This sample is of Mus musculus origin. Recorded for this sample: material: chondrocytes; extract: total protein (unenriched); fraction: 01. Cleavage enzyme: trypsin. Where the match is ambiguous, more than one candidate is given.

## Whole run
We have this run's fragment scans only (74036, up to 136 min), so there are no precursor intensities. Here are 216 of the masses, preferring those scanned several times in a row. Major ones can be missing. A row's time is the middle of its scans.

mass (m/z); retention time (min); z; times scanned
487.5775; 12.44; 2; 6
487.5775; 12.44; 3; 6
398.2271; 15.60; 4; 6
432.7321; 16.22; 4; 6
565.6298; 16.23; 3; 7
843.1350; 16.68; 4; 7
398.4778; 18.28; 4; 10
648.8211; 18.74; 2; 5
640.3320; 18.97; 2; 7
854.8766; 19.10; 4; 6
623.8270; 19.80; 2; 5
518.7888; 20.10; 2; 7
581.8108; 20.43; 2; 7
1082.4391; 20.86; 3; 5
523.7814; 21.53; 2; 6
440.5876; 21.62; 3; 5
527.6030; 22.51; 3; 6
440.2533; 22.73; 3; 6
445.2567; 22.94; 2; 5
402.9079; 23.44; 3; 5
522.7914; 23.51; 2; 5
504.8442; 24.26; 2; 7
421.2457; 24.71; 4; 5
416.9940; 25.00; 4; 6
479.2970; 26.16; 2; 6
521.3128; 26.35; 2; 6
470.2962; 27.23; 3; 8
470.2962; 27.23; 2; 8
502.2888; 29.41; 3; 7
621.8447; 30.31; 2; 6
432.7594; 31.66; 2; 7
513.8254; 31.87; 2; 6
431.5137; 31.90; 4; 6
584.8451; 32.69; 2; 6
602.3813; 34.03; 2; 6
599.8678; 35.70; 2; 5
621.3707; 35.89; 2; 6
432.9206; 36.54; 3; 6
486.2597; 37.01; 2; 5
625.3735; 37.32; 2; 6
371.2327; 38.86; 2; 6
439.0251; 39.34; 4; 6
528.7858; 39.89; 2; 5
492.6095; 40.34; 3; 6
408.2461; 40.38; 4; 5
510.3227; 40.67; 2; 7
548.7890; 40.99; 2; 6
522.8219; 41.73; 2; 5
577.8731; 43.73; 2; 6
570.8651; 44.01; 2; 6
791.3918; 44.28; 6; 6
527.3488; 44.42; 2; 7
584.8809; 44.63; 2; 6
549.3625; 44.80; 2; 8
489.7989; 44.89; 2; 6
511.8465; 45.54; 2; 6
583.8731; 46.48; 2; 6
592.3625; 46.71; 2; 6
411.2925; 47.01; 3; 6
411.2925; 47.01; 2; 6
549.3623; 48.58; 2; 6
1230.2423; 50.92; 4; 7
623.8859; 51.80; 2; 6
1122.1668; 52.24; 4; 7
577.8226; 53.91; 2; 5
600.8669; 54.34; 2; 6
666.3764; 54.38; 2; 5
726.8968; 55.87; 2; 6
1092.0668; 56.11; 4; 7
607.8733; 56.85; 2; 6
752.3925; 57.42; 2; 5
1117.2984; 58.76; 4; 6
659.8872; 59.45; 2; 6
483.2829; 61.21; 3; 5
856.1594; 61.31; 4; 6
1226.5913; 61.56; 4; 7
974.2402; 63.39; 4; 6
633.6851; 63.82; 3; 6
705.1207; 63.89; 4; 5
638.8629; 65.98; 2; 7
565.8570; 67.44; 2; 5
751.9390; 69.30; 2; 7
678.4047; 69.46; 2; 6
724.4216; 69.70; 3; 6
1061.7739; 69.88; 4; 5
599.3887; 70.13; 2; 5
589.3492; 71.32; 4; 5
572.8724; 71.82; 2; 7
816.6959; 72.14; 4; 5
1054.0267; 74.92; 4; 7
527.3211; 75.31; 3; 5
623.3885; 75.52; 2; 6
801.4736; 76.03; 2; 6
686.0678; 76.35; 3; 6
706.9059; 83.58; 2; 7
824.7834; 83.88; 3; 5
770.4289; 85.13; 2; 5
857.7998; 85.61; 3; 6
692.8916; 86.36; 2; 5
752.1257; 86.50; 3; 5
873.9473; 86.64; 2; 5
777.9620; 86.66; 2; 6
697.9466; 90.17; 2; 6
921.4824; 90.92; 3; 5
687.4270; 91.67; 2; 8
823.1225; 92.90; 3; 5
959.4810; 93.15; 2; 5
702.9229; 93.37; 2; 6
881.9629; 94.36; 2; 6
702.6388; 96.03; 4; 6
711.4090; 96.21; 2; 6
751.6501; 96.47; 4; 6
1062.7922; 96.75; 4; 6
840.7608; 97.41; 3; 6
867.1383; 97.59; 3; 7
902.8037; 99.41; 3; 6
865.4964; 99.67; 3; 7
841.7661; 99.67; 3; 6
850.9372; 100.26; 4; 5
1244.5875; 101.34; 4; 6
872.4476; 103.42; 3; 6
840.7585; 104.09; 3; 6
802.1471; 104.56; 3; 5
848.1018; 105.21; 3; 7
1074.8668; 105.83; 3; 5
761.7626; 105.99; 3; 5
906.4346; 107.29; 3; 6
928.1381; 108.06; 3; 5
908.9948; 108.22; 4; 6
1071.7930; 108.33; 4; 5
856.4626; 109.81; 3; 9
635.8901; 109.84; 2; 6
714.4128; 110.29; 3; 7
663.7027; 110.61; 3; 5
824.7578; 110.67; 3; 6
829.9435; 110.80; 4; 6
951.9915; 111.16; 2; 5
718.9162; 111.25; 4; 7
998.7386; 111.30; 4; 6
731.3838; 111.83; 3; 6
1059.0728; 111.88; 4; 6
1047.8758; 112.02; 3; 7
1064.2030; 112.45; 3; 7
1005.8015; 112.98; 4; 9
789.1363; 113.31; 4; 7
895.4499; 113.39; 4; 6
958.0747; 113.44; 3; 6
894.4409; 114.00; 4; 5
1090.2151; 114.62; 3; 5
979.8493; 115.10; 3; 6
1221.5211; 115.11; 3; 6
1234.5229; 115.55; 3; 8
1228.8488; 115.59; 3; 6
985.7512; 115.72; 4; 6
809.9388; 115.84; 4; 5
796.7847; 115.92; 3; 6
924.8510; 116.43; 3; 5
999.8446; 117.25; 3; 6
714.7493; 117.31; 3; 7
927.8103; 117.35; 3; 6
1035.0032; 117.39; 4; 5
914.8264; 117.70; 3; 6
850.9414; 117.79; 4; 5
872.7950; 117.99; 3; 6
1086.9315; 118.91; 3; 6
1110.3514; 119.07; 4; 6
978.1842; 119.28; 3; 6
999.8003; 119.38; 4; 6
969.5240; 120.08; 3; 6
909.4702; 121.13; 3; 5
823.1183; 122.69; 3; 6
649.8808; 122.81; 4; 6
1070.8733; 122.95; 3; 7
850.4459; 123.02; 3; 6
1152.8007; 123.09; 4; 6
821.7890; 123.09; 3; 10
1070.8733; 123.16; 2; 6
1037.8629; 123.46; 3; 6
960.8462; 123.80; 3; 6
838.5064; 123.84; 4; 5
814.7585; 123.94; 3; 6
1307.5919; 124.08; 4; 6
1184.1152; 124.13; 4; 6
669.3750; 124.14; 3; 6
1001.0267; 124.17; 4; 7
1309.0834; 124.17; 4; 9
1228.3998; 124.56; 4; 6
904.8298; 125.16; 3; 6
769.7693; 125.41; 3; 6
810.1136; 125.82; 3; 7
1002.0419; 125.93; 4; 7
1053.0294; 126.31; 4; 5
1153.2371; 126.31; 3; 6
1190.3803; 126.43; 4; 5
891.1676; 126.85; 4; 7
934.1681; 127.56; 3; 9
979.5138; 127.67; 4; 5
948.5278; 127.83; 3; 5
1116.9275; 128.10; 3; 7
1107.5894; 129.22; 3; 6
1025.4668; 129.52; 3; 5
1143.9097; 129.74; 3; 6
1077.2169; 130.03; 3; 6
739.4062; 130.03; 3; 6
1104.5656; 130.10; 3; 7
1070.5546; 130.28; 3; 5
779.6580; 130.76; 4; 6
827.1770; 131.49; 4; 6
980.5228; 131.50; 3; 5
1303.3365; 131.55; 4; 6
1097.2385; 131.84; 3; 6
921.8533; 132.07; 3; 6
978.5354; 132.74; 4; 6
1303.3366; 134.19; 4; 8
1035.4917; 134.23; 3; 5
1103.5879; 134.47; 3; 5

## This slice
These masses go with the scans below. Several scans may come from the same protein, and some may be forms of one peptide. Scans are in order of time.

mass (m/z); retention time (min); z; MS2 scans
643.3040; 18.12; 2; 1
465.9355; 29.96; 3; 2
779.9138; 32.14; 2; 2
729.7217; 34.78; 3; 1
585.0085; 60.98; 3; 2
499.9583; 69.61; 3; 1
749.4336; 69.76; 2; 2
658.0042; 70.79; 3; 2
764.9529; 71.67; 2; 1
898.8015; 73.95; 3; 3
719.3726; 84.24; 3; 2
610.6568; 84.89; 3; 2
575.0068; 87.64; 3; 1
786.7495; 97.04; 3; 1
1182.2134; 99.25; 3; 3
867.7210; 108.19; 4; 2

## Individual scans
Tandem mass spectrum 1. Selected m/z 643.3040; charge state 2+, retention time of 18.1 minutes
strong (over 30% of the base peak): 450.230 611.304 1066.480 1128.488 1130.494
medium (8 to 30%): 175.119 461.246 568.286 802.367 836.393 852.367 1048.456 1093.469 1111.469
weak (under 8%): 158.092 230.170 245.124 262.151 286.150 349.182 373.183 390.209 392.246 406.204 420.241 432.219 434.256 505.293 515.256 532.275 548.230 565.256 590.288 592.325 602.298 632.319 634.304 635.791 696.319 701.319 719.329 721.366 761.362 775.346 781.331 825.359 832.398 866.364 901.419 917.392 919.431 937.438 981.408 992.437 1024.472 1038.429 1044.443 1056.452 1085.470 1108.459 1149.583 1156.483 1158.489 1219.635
Peptide candidates:
1. [+304.2071]-DM[+15.9949]EEASQR	0.98
Source protein: Cyclin-dependent kinase inhibitor 1B (Cdkn1b, P46414)
Peak labels:
158.092: y1-NH3+
175.119: y1+
286.150: y2-NH3+
373.183: y3-NH3+
390.209: y3+
392.246: a1+
420.241: b1+
461.246: y4+
590.288: y5+
611.304: parent-CH4SO++
632.319: b3-CH4SO+
634.304: parent-H2O++
696.319: b3+
701.319: y6-H2O+
719.329: y6+
761.362: b4-CH4SO+
802.367: y7-CH4SO+
825.359: b4+
832.398: b5-CH4SO+
866.364: y7+
919.431: b6-CH4SO+
1093.469: b7-H2O+
Looks chimeric with: [+304.2071]-EASEDTSSR, charge 2, m/z 643.31; its peaks: y2+ 262.151, y3+ 349.182, y4+ 450.230, b2+ 505.293, y5+ 565.256, b3+ 592.325, b4+ 721.366, y7+ 781.331, b5+ 836.393, y8+ 852.367, b6+ 937.438, b7+ 1024.472

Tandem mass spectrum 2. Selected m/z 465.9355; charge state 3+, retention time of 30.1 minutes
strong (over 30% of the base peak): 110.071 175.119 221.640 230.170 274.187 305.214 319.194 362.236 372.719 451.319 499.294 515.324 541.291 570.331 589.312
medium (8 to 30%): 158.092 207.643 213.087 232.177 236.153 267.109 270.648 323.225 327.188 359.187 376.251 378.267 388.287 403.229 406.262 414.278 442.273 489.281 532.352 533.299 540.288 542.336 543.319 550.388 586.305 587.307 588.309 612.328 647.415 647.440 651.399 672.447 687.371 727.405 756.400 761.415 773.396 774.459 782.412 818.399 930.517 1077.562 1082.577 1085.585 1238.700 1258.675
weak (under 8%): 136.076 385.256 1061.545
Peptide candidates:
1. [+304.2071]-HGAM[+15.9949]EVK[+304.2071]	0.99
Source protein: DNA-directed RNA polymerase I subunit RPA34 (Polr1g, Q76KJ5)
Peak labels:
110.071: imm H
221.640: b1++
305.214: tag ion
359.187: b4++
414.278: a1+
442.273: b1+
451.319: y1+
499.294: b2+
542.336: a3+
550.388: y2+
570.331: b3+
782.412: b5-CH4SO+

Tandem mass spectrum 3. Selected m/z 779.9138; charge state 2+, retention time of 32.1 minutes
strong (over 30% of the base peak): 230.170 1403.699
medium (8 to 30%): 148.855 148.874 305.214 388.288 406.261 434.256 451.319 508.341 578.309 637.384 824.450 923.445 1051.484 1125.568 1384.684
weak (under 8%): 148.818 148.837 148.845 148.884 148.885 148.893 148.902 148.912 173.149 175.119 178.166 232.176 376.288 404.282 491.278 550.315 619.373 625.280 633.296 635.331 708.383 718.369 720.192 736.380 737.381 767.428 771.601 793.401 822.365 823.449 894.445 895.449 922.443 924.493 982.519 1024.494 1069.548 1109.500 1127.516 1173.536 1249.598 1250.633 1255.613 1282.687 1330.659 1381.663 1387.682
Peptide candidates:
1. [+304.2071]-EGSGTGEEGK[+304.2071]	0.99
Source protein: Exocyst complex component 8 (Exoc8, Q6PGF7)
Peak labels:
305.214: tag ion
406.261: a1+
434.256: b1+
451.319: y1+
491.278: b2+
508.341: y2+
550.315: a3+
578.309: b3+
619.373: y3-H2O+
635.331: b4+
637.384: y3+
708.383: a5+
718.369: b5-H2O+
736.380: b5+
793.401: b6+
823.449: y5+
894.445: a7+
895.449: a7+ isotope
922.443: b7+
924.493: y6+
1051.484: b8+
1125.568: y9+

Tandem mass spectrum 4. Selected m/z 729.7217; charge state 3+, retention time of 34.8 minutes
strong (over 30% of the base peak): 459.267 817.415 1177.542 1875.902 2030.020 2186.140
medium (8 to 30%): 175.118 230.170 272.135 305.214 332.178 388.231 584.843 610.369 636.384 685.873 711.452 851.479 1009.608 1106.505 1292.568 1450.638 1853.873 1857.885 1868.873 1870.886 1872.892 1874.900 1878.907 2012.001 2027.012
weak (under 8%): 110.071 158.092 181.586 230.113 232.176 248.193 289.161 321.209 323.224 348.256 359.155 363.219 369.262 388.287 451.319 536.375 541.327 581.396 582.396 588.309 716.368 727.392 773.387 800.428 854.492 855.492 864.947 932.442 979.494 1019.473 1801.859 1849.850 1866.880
Peptide candidates:
1. [+304.2071]-K[+304.2071]GTDASSDTQEAVNR	0.99
Source protein: DNA-directed RNA polymerase I subunit RPA34 (Polr1g, Q76KJ5)
Peak labels:
158.092: y1-NH3+
175.118: y1+
230.113: int(TQ)
272.135: y2-NH3+
289.161: y2+
305.214: tag ion
359.155: int(TQE)
369.262: b1++
388.231: y3+
459.267: y4+
541.327: b5++
584.843: b6++
588.309: y5+
685.873: b8++
716.368: y6+
727.392: b9-H2O++
800.428: b10++
817.415: y7+
864.947: b11++
932.442: y8+
1019.473: y9+
1106.505: y10+
1177.542: y11+
1292.568: y12+
1450.638: y14+

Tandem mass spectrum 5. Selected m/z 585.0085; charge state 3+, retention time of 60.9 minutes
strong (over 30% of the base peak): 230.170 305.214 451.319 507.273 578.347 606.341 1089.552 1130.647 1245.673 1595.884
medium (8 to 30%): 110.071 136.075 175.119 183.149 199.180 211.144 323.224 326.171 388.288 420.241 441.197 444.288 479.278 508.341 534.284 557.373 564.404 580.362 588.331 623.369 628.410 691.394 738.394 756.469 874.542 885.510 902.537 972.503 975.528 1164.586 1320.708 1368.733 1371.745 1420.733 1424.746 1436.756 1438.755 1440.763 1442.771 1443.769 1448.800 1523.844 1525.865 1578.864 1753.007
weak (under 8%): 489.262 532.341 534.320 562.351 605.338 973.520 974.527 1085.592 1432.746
Peptide candidates:
1. [+304.2071]-RLAQELDDGK[+304.2071]	0.99
Source protein: Phosphoacetylglucosamine mutase (Pgm3, Q9CYR6)
Peak labels:
305.214: tag ion
323.224: b3++
451.319: y1+
508.341: y2+
557.373: b2-NH3+
606.341: y3-NH3+
623.369: y3+
628.410: b3-NH3+
738.394: y4+
756.469: b4-NH3+
874.542: a5+
885.510: b5-NH3+
902.537: b5+
1130.647: b7+
1245.673: b8+
1753.007: parent+

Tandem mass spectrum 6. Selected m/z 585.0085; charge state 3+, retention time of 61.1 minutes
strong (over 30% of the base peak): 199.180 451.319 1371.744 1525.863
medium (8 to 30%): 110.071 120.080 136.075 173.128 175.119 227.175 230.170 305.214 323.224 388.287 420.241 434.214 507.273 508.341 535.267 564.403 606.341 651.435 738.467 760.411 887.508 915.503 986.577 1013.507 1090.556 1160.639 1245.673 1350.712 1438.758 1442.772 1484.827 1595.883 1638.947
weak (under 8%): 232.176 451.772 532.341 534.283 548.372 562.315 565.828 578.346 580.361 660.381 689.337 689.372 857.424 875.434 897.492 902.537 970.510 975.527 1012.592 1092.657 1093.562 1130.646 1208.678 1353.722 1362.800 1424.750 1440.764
Same precursor as scan 5 and at about the same time. The peaks in common include that scan's b3++, b5+, b7+, b8+, y1+ and y2+.
Peptide candidates:
1. [+304.2071]-RLAQELDDGK[+304.2071]	0.95
Source protein: Phosphoacetylglucosamine mutase (Pgm3, Q9CYR6)
Peak labels:
305.214: tag ion
323.224: b3++
451.319: y1+
451.772: b5++
508.341: y2+
565.828: b7++
606.341: y3-NH3+
902.537: b5+
1130.646: b7+
1245.673: b8+

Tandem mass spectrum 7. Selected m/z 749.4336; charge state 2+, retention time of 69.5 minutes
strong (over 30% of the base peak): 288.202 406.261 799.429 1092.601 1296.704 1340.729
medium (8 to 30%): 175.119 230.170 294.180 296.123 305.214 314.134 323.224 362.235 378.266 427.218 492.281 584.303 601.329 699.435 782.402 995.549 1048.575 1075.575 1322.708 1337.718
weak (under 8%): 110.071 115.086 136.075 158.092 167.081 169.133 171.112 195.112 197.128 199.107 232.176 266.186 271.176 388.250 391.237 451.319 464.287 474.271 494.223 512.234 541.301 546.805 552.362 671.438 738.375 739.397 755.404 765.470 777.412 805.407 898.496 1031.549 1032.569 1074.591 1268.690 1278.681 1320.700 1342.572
Peptide candidates:
1. [+304.2071]-TPPVPTPSEIR	0.99
Source protein: a variant or close relative of 28S rRNA (cytosine-C(5))-methyltransferase (Nop2, Q922K7)
Peak labels:
158.092: y1-NH3+
169.133: int(PV-CO)
171.112: int(PT-CO)
175.119: y1+
195.112: int(PP)
197.128: int(PV)
199.107: int(PT)
271.176: y2-NH3+
288.202: y2+
294.180: int(PPV)
296.123: int(PSE-H2O)
305.214: tag ion
314.134: int(PSE)
378.266: a1+
406.261: b1+
427.218: int(PSEI)
492.281: int(PPVPT)
512.234: int(PTPSE)
546.805: y10++
584.303: y5-NH3+
601.329: y5+
671.438: a4+
699.435: b4+
782.402: y7-NH3+
799.429: y7+
898.496: y8+
995.549: y9+
1074.591: y10-H2O+
1075.575: y10-NH3+
1092.601: y10+

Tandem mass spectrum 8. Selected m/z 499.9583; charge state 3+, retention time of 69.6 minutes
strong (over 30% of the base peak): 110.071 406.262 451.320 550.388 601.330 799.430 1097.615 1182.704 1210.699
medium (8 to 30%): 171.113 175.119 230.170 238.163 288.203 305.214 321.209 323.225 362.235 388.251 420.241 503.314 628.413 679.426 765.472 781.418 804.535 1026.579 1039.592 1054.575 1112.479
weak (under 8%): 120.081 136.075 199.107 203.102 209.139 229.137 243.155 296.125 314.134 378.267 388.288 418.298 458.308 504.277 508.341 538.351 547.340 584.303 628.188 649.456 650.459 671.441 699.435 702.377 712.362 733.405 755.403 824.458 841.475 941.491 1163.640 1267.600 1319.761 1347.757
Same neutral mass as scan 7, at another charge and at about the same time. Recurring here: that scan's b1+, b4+, y1+, y2+, y5+ and y7+.
Peptide candidates:
1. [+304.2071]-TPPVPTPSEIR	0.99
Source protein: a variant or close relative of 28S rRNA (cytosine-C(5))-methyltransferase (Nop2, Q922K7)
Peak labels:
175.119: y1+
288.203: y2+
296.125: int(PSE-H2O)
305.214: tag ion
314.134: int(PSE)
378.267: a1+
406.262: b1+
503.314: b2+
504.277: y4+
584.303: y5-NH3+
601.330: y5+
671.441: a4+
699.435: b4+
702.377: y6+
781.418: y7-H2O+
799.430: y7+

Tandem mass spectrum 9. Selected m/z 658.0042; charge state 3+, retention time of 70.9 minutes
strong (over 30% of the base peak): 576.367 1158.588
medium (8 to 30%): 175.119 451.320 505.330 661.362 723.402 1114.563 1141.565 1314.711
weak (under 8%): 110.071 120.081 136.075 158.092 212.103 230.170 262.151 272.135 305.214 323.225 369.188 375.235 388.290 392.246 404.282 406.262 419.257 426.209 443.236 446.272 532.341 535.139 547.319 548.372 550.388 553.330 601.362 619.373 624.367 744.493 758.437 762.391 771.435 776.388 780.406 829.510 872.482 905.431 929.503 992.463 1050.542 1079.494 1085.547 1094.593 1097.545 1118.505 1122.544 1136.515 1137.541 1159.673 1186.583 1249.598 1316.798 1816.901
Peptide candidates:
1. [+304.2071]-SLAM[+15.9949]LGSSEDNTALSR	0.99
Source protein: Sorting nexin-1 (Snx1, Q9WV80)
Peak labels:
158.092: y1-NH3+
175.119: y1+
262.151: y2+
305.214: tag ion
375.235: y3+
392.246: b1+
446.272: y4+
505.330: b2+
547.319: y5+
548.372: a3+
576.367: b3+
661.362: y6+
723.402: b4+
776.388: y7+
829.510: b6-CH4SO+
905.431: y8+
992.463: y9+
1079.494: y10+
1118.505: y11-H2O+
1136.515: y11+
1249.598: y12+
Looks chimeric with: [+304.2071]-TFAFTGPNR, charge 2, m/z 657.86; its peaks: y4+ 443.236, b2+ 553.330, b3+ 624.367, y7+ 762.391, b4+ 771.435, b5+ 872.482, b6+ 929.503

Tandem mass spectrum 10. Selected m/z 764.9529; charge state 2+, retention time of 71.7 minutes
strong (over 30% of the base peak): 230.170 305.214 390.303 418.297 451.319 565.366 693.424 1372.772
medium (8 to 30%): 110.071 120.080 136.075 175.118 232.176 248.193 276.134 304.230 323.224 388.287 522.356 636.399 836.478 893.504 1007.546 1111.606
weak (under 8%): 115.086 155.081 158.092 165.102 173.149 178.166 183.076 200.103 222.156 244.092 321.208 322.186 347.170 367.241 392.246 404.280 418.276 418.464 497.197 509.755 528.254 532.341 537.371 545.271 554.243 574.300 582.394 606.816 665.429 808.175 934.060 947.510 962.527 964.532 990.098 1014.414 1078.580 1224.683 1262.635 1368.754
Peptide candidates:
1. [+304.2071]-IFQAENAK[+304.2071]	0.99
Source protein: Exocyst complex component 8 (Exoc8, Q6PGF7)
Peak labels:
120.080: imm F
200.103: int(QA)
244.092: int(EN)
276.134: int(FQ)
305.214: tag ion
347.170: int(FQA)
390.303: a1+
418.297: b1+
451.319: y1+
522.356: y2+
537.371: a2+
565.366: b2+
636.399: y3+
665.429: a3+
693.424: b3+
836.478: y5+
893.504: b5+
947.510: y6-NH3+
964.532: y6+
1007.546: b6+
1078.580: b7+
1111.606: y7+

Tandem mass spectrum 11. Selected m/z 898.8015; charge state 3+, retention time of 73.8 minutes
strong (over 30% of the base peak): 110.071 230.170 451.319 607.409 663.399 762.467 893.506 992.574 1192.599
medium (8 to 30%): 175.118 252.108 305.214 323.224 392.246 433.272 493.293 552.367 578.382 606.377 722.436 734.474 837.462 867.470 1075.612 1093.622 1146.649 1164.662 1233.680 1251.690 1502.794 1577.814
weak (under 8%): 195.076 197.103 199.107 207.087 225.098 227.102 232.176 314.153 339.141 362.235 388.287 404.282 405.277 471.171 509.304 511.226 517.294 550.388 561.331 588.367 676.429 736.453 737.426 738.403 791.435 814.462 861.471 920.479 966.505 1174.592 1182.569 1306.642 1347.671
Peptide candidates:
1. [+304.2071]-STIGVMVTASHNPEEDN[+0.9840]GVK[+304.2071]	0.99
Source protein: Phosphoacetylglucosamine mutase (Pgm3, Q9CYR6)
Peak labels:
110.071: imm H
197.103: int(SH-CO)
199.107: int(PE-CO)
207.087: int(SH-H2O)
225.098: int(SH)
227.102: int(PE)
252.108: int(HN)
305.214: tag ion
339.141: int(SHN)
392.246: b1+
451.319: y1+
471.171: int(PEED)
493.293: b2+
550.388: y2+
578.382: a3+
588.367: b3-H2O+
606.377: b3+
607.409: y3+
663.399: b4+
722.436: y4+
734.474: a5+
762.467: b5+
837.462: y5+
893.506: b6+
966.505: y6+
992.574: b7+
1075.612: b8-H2O+
1093.622: b8+
1146.649: b9-H2O+
1164.662: b9+
1174.592: y8-H2O+
1192.599: y8+
1233.680: b10-H2O+
1251.690: b10+
1306.642: y9+
1502.794: b12+

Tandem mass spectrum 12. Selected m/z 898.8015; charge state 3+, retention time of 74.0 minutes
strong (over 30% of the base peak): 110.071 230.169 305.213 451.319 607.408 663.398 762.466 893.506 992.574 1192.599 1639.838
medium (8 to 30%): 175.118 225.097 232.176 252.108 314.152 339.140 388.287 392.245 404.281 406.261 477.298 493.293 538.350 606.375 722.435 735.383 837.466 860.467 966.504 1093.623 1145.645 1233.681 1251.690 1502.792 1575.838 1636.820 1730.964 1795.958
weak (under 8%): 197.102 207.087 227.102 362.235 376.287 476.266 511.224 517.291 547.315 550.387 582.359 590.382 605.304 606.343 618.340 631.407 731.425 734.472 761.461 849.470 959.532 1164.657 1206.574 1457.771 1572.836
The same precursor as scan 11 and at about the same time. Recurring here: scan 11's b12+, y1+, y2+, y3+, y4+, y5+, y6+ and y8+.
Peptide candidates:
1. [+304.2071]-STIGVMVTASHNPEEDN[+0.9840]GVK[+304.2071]	0.99
Source protein: Phosphoacetylglucosamine mutase (Pgm3, Q9CYR6)
Peak labels:
110.071: imm H
197.102: int(SH-CO)
207.087: int(SH-H2O)
225.097: int(SH)
227.102: int(PE)
252.108: int(HN)
305.213: tag ion
339.140: int(SHN)
392.245: b1+
451.319: y1+
493.293: b2+
550.387: y2+
590.382: y3-NH3+
606.375: b3+
607.408: y3+
663.398: b4+
722.435: y4+
734.472: a5+
762.466: b5+
837.466: y5+
893.506: b6+
966.504: y6+
992.574: b7+
1093.623: b8+
1164.657: b9+
1192.599: y8+
1233.681: b10-H2O+
1251.690: b10+
1502.792: b12+

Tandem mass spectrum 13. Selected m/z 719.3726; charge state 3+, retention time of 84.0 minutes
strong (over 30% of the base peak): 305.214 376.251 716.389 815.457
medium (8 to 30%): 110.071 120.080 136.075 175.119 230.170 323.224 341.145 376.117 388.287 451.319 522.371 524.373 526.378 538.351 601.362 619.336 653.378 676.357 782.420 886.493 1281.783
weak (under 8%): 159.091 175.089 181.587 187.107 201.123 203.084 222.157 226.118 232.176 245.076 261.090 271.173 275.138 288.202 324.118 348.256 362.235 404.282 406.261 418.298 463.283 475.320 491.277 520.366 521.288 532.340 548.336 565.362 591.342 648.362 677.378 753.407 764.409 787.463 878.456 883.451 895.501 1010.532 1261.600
Peptide candidates:
1. [+304.2071]-APQDVAMEDLEDK[+304.2071]S	0.99
Source protein: Uncharacterized protein C11orf98 homolog (Q9D937)
Peak labels:
175.089: int(AM-CO)
203.084: int(AM)
226.118: int(PQ)
245.076: int(ED)
261.090: int(ME)
305.214: tag ion
341.145: int(PQD)
348.256: a1+
376.117: int(MED)
376.251: b1+
538.351: y2+
548.336: int(DK[+304.2071])
601.362: b3+
653.378: y3+
677.378: int(EDK[+304.2071])
716.389: b4+
764.409: y4-H2O+
782.420: y4+
787.463: a5+
815.457: b5+
886.493: b6+
895.501: y5+
1010.532: y6+
1261.600: b9+

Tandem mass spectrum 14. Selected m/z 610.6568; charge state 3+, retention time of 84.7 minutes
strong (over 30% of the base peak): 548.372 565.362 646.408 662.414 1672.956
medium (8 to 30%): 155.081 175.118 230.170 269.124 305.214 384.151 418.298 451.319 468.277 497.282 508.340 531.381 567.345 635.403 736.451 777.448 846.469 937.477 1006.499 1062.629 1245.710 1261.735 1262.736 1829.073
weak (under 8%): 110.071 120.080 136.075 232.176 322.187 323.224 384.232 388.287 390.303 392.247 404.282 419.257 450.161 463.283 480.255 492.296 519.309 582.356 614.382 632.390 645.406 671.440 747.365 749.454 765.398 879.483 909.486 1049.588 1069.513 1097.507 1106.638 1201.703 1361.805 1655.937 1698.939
Peptide candidates:
1. [+304.2071]-ILDMC[+57.0215]C[+57.0215]APGGK[+304.2071]	0.99
Source protein: 28S rRNA (cytosine-C(5))-methyltransferase (Nop2, Q922K7)
Peak labels:
155.081: int(PG)
305.214: tag ion
390.303: a1+
418.298: b1+
451.319: y1+
508.340: y2+
531.381: b2+
565.362: y3+
646.408: b3+
662.414: y4+
749.454: a4+
777.448: b4+
909.486: a5+
937.477: b5+
1069.513: a6+
1097.507: b6+

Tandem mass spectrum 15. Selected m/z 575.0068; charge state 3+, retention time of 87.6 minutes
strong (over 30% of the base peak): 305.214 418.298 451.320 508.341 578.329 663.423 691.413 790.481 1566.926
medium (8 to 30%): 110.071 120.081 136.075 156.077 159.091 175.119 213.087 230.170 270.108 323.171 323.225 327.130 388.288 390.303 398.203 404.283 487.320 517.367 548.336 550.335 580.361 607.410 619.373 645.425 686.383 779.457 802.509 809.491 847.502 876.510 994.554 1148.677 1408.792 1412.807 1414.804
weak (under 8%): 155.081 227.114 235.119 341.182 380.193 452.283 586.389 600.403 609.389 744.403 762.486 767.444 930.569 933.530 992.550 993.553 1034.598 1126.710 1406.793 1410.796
Peptide candidates:
1. [+304.2071]-IC[+57.0215]IVGPN[+0.9840]GVGK[+304.2071]	0.95
Source protein: ATP-binding cassette sub-family F member 1 (Abcf1, Q6P542)
Peak labels:
155.081: int(GP)
213.087: int(PN[+0.9840])
270.108: int(GPN[+0.9840])
305.214: tag ion
327.130: int(GPN[+0.9840]G)
390.303: a1+
418.298: b1+
451.320: y1+
508.341: y2+
550.335: a2+
578.329: b2+
607.410: y3+
663.423: a3+
691.413: b3+
762.486: a4+
779.457: y5+
790.481: b4+
847.502: b5+
876.510: y6+
933.530: y7+

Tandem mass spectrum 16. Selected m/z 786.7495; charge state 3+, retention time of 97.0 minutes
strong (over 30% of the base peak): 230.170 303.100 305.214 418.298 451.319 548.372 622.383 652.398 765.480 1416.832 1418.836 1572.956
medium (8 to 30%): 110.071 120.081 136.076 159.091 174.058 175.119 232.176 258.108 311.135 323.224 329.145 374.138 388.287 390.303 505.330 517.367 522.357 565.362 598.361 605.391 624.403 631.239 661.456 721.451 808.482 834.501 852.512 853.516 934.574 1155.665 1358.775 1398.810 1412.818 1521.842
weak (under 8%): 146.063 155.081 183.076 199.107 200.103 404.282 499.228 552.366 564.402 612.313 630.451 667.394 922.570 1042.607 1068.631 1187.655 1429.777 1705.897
Peptide candidates:
1. [+42.0106]-MEAQELGSPTPTYHLLPK[+304.2071]	0.90
Source protein: Y+L amino acid transporter 2 (Slc7a6, Q8BGK6)
Peak labels:
110.071: imm H
136.076: imm Y
146.063: a1+
174.058: b1+
303.100: b2+
305.214: tag ion
311.135: int(EAQ-H2O)
329.145: int(EAQ)
374.138: b3+
451.319: y1+
499.228: int(PTYH)
548.372: y2+
612.313: int(PTYHL)
631.239: b5+
661.456: y3+

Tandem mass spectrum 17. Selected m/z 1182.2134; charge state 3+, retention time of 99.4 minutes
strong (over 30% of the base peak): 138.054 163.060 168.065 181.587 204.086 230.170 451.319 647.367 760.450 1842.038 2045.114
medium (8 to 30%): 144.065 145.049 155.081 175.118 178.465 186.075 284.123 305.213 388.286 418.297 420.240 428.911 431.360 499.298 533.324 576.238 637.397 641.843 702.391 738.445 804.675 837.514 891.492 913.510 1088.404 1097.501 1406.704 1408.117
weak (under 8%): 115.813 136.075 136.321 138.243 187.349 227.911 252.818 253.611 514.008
Peptide candidates:
1. [+304.2071]-DLNLMN[+1702.5813]VTWK[+304.2071]	0.90
Source protein: Embigin (Emb, P21995)
Peak labels:
138.054: ox HexNAc fragment
144.065: ox HexNAc fragment
168.065: ox HexNAc-2H2O
186.075: ox HexNAc-H2O
204.086: ox HexNAc
305.213: tag ion
420.240: b1+
451.319: y1+
533.324: b2+
637.397: y2+
647.367: b3+
738.445: y3+
760.450: b4+
837.514: y4+
891.492: b5+
1842.038: Y0+
2045.114: Y1+

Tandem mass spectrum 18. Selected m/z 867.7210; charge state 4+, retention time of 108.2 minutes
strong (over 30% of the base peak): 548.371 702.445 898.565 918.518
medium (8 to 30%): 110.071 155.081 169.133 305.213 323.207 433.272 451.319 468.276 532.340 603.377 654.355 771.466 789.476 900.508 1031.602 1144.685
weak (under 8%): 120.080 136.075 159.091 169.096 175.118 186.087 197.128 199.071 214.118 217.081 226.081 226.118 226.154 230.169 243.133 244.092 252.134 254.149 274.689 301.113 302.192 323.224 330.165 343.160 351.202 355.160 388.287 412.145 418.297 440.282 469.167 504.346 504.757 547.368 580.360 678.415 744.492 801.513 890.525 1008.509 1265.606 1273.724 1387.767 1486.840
Peptide candidates:
1. [+304.2071]-QVAVSELLENVGQVNEQDGGAQPGPVPK[+304.2071]	0.99
Source protein: Wolframin (Wfs1, P56695)
Peak labels:
155.081: int(PG)
169.133: int(PV-CO)
186.087: int(GQ)
197.128: int(PV)
199.071: int(SE-H2O)
214.118: int(NV)
217.081: int(SE)
226.081: int(EN-H2O)
226.118: int(QP)
243.133: int(EL)
244.092: int(EN)
252.134: int(PGP)
254.149: int(GPV)
274.689: y2++
301.113: int(QDG)
305.213: tag ion
330.165: int(SEL)
343.160: int(ENV)
351.202: int(PGPV)
433.272: b1+
451.319: y1+
504.346: a2+
532.340: b2+
548.371: y2+
603.377: b3+
702.445: b4+
744.492: y4+
771.466: b5-H2O+
789.476: b5+
801.513: y5+
890.525: a6+
898.565: y6+
900.508: b6-H2O+
918.518: b6+
1031.602: b7+
1144.685: b8+
1273.724: b9+
1387.767: b10+
1486.840: b11+

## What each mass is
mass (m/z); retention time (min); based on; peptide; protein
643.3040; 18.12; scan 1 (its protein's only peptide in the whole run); [+304.2071]-DM[+15.9949]EEASQR; Cdkn1b (rests on one peptide)
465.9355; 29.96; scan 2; [+304.2071]-HGAM[+15.9949]EVK[+304.2071]; Polr1g
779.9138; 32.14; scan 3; [+304.2071]-EGSGTGEEGK[+304.2071]; Exoc8
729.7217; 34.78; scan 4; [+304.2071]-K[+304.2071]GTDASSDTQEAVNR; Polr1g
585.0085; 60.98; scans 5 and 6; [+304.2071]-RLAQELDDGK[+304.2071]; Pgm3
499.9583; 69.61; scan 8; [+304.2071]-TPPVPTPSEIR; a variant or close relative of Nop2
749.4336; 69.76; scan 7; [+304.2071]-TPPVPTPSEIR; a variant or close relative of Nop2
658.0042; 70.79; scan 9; [+304.2071]-SLAM[+15.9949]LGSSEDNTALSR; Snx1
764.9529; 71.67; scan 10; [+304.2071]-IFQAENAK[+304.2071]; Exoc8
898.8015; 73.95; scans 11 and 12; [+304.2071]-STIGVMVTASHNPEEDN[+0.9840]GVK[+304.2071]; Pgm3
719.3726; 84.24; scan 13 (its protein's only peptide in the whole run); [+304.2071]-APQDVAMEDLEDK[+304.2071]S; Uncharacterized protein C11orf98 homolog (Q9D937) (rests on one peptide)
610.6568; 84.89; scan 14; [+304.2071]-ILDMC[+57.0215]C[+57.0215]APGGK[+304.2071]; Nop2
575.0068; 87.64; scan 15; [+304.2071]-IC[+57.0215]IVGPN[+0.9840]GVGK[+304.2071]; Abcf1
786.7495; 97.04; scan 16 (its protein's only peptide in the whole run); [+42.0106]-MEAQELGSPTPTYHLLPK[+304.2071]; Slc7a6 (rests on one peptide)
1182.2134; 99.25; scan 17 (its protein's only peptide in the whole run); [+304.2071]-DLNLMN[+1702.5813]VTWK[+304.2071]; Emb (rests on one peptide)
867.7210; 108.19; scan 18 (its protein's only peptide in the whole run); [+304.2071]-QVAVSELLENVGQVNEQDGGAQPGPVPK[+304.2071]; Wfs1 (rests on one peptide)

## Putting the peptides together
- Scans 2 and 4: 2 peptides of DNA-directed RNA polymerase I subunit RPA34 (Polr1g, Q76KJ5). These scans cover residues 181-202 of its 399 residues.
- Scans 3 and 10: 2 peptides of Exocyst complex component 8 (Exoc8, Q6PGF7). These scans cover residues 140-149 and 252-259 of its 716 residues.
- Scans 5, 6, 11 and 12: 2 peptides of Phosphoacetylglucosamine mutase (Pgm3, Q9CYR6). These scans cover residues 55-74 and 389-398 of its 542 residues.
- Scans 7, 8 and 14: 2 peptides of 28S rRNA (cytosine-C(5))-methyltransferase (Nop2, Q922K7) or of its close relatives.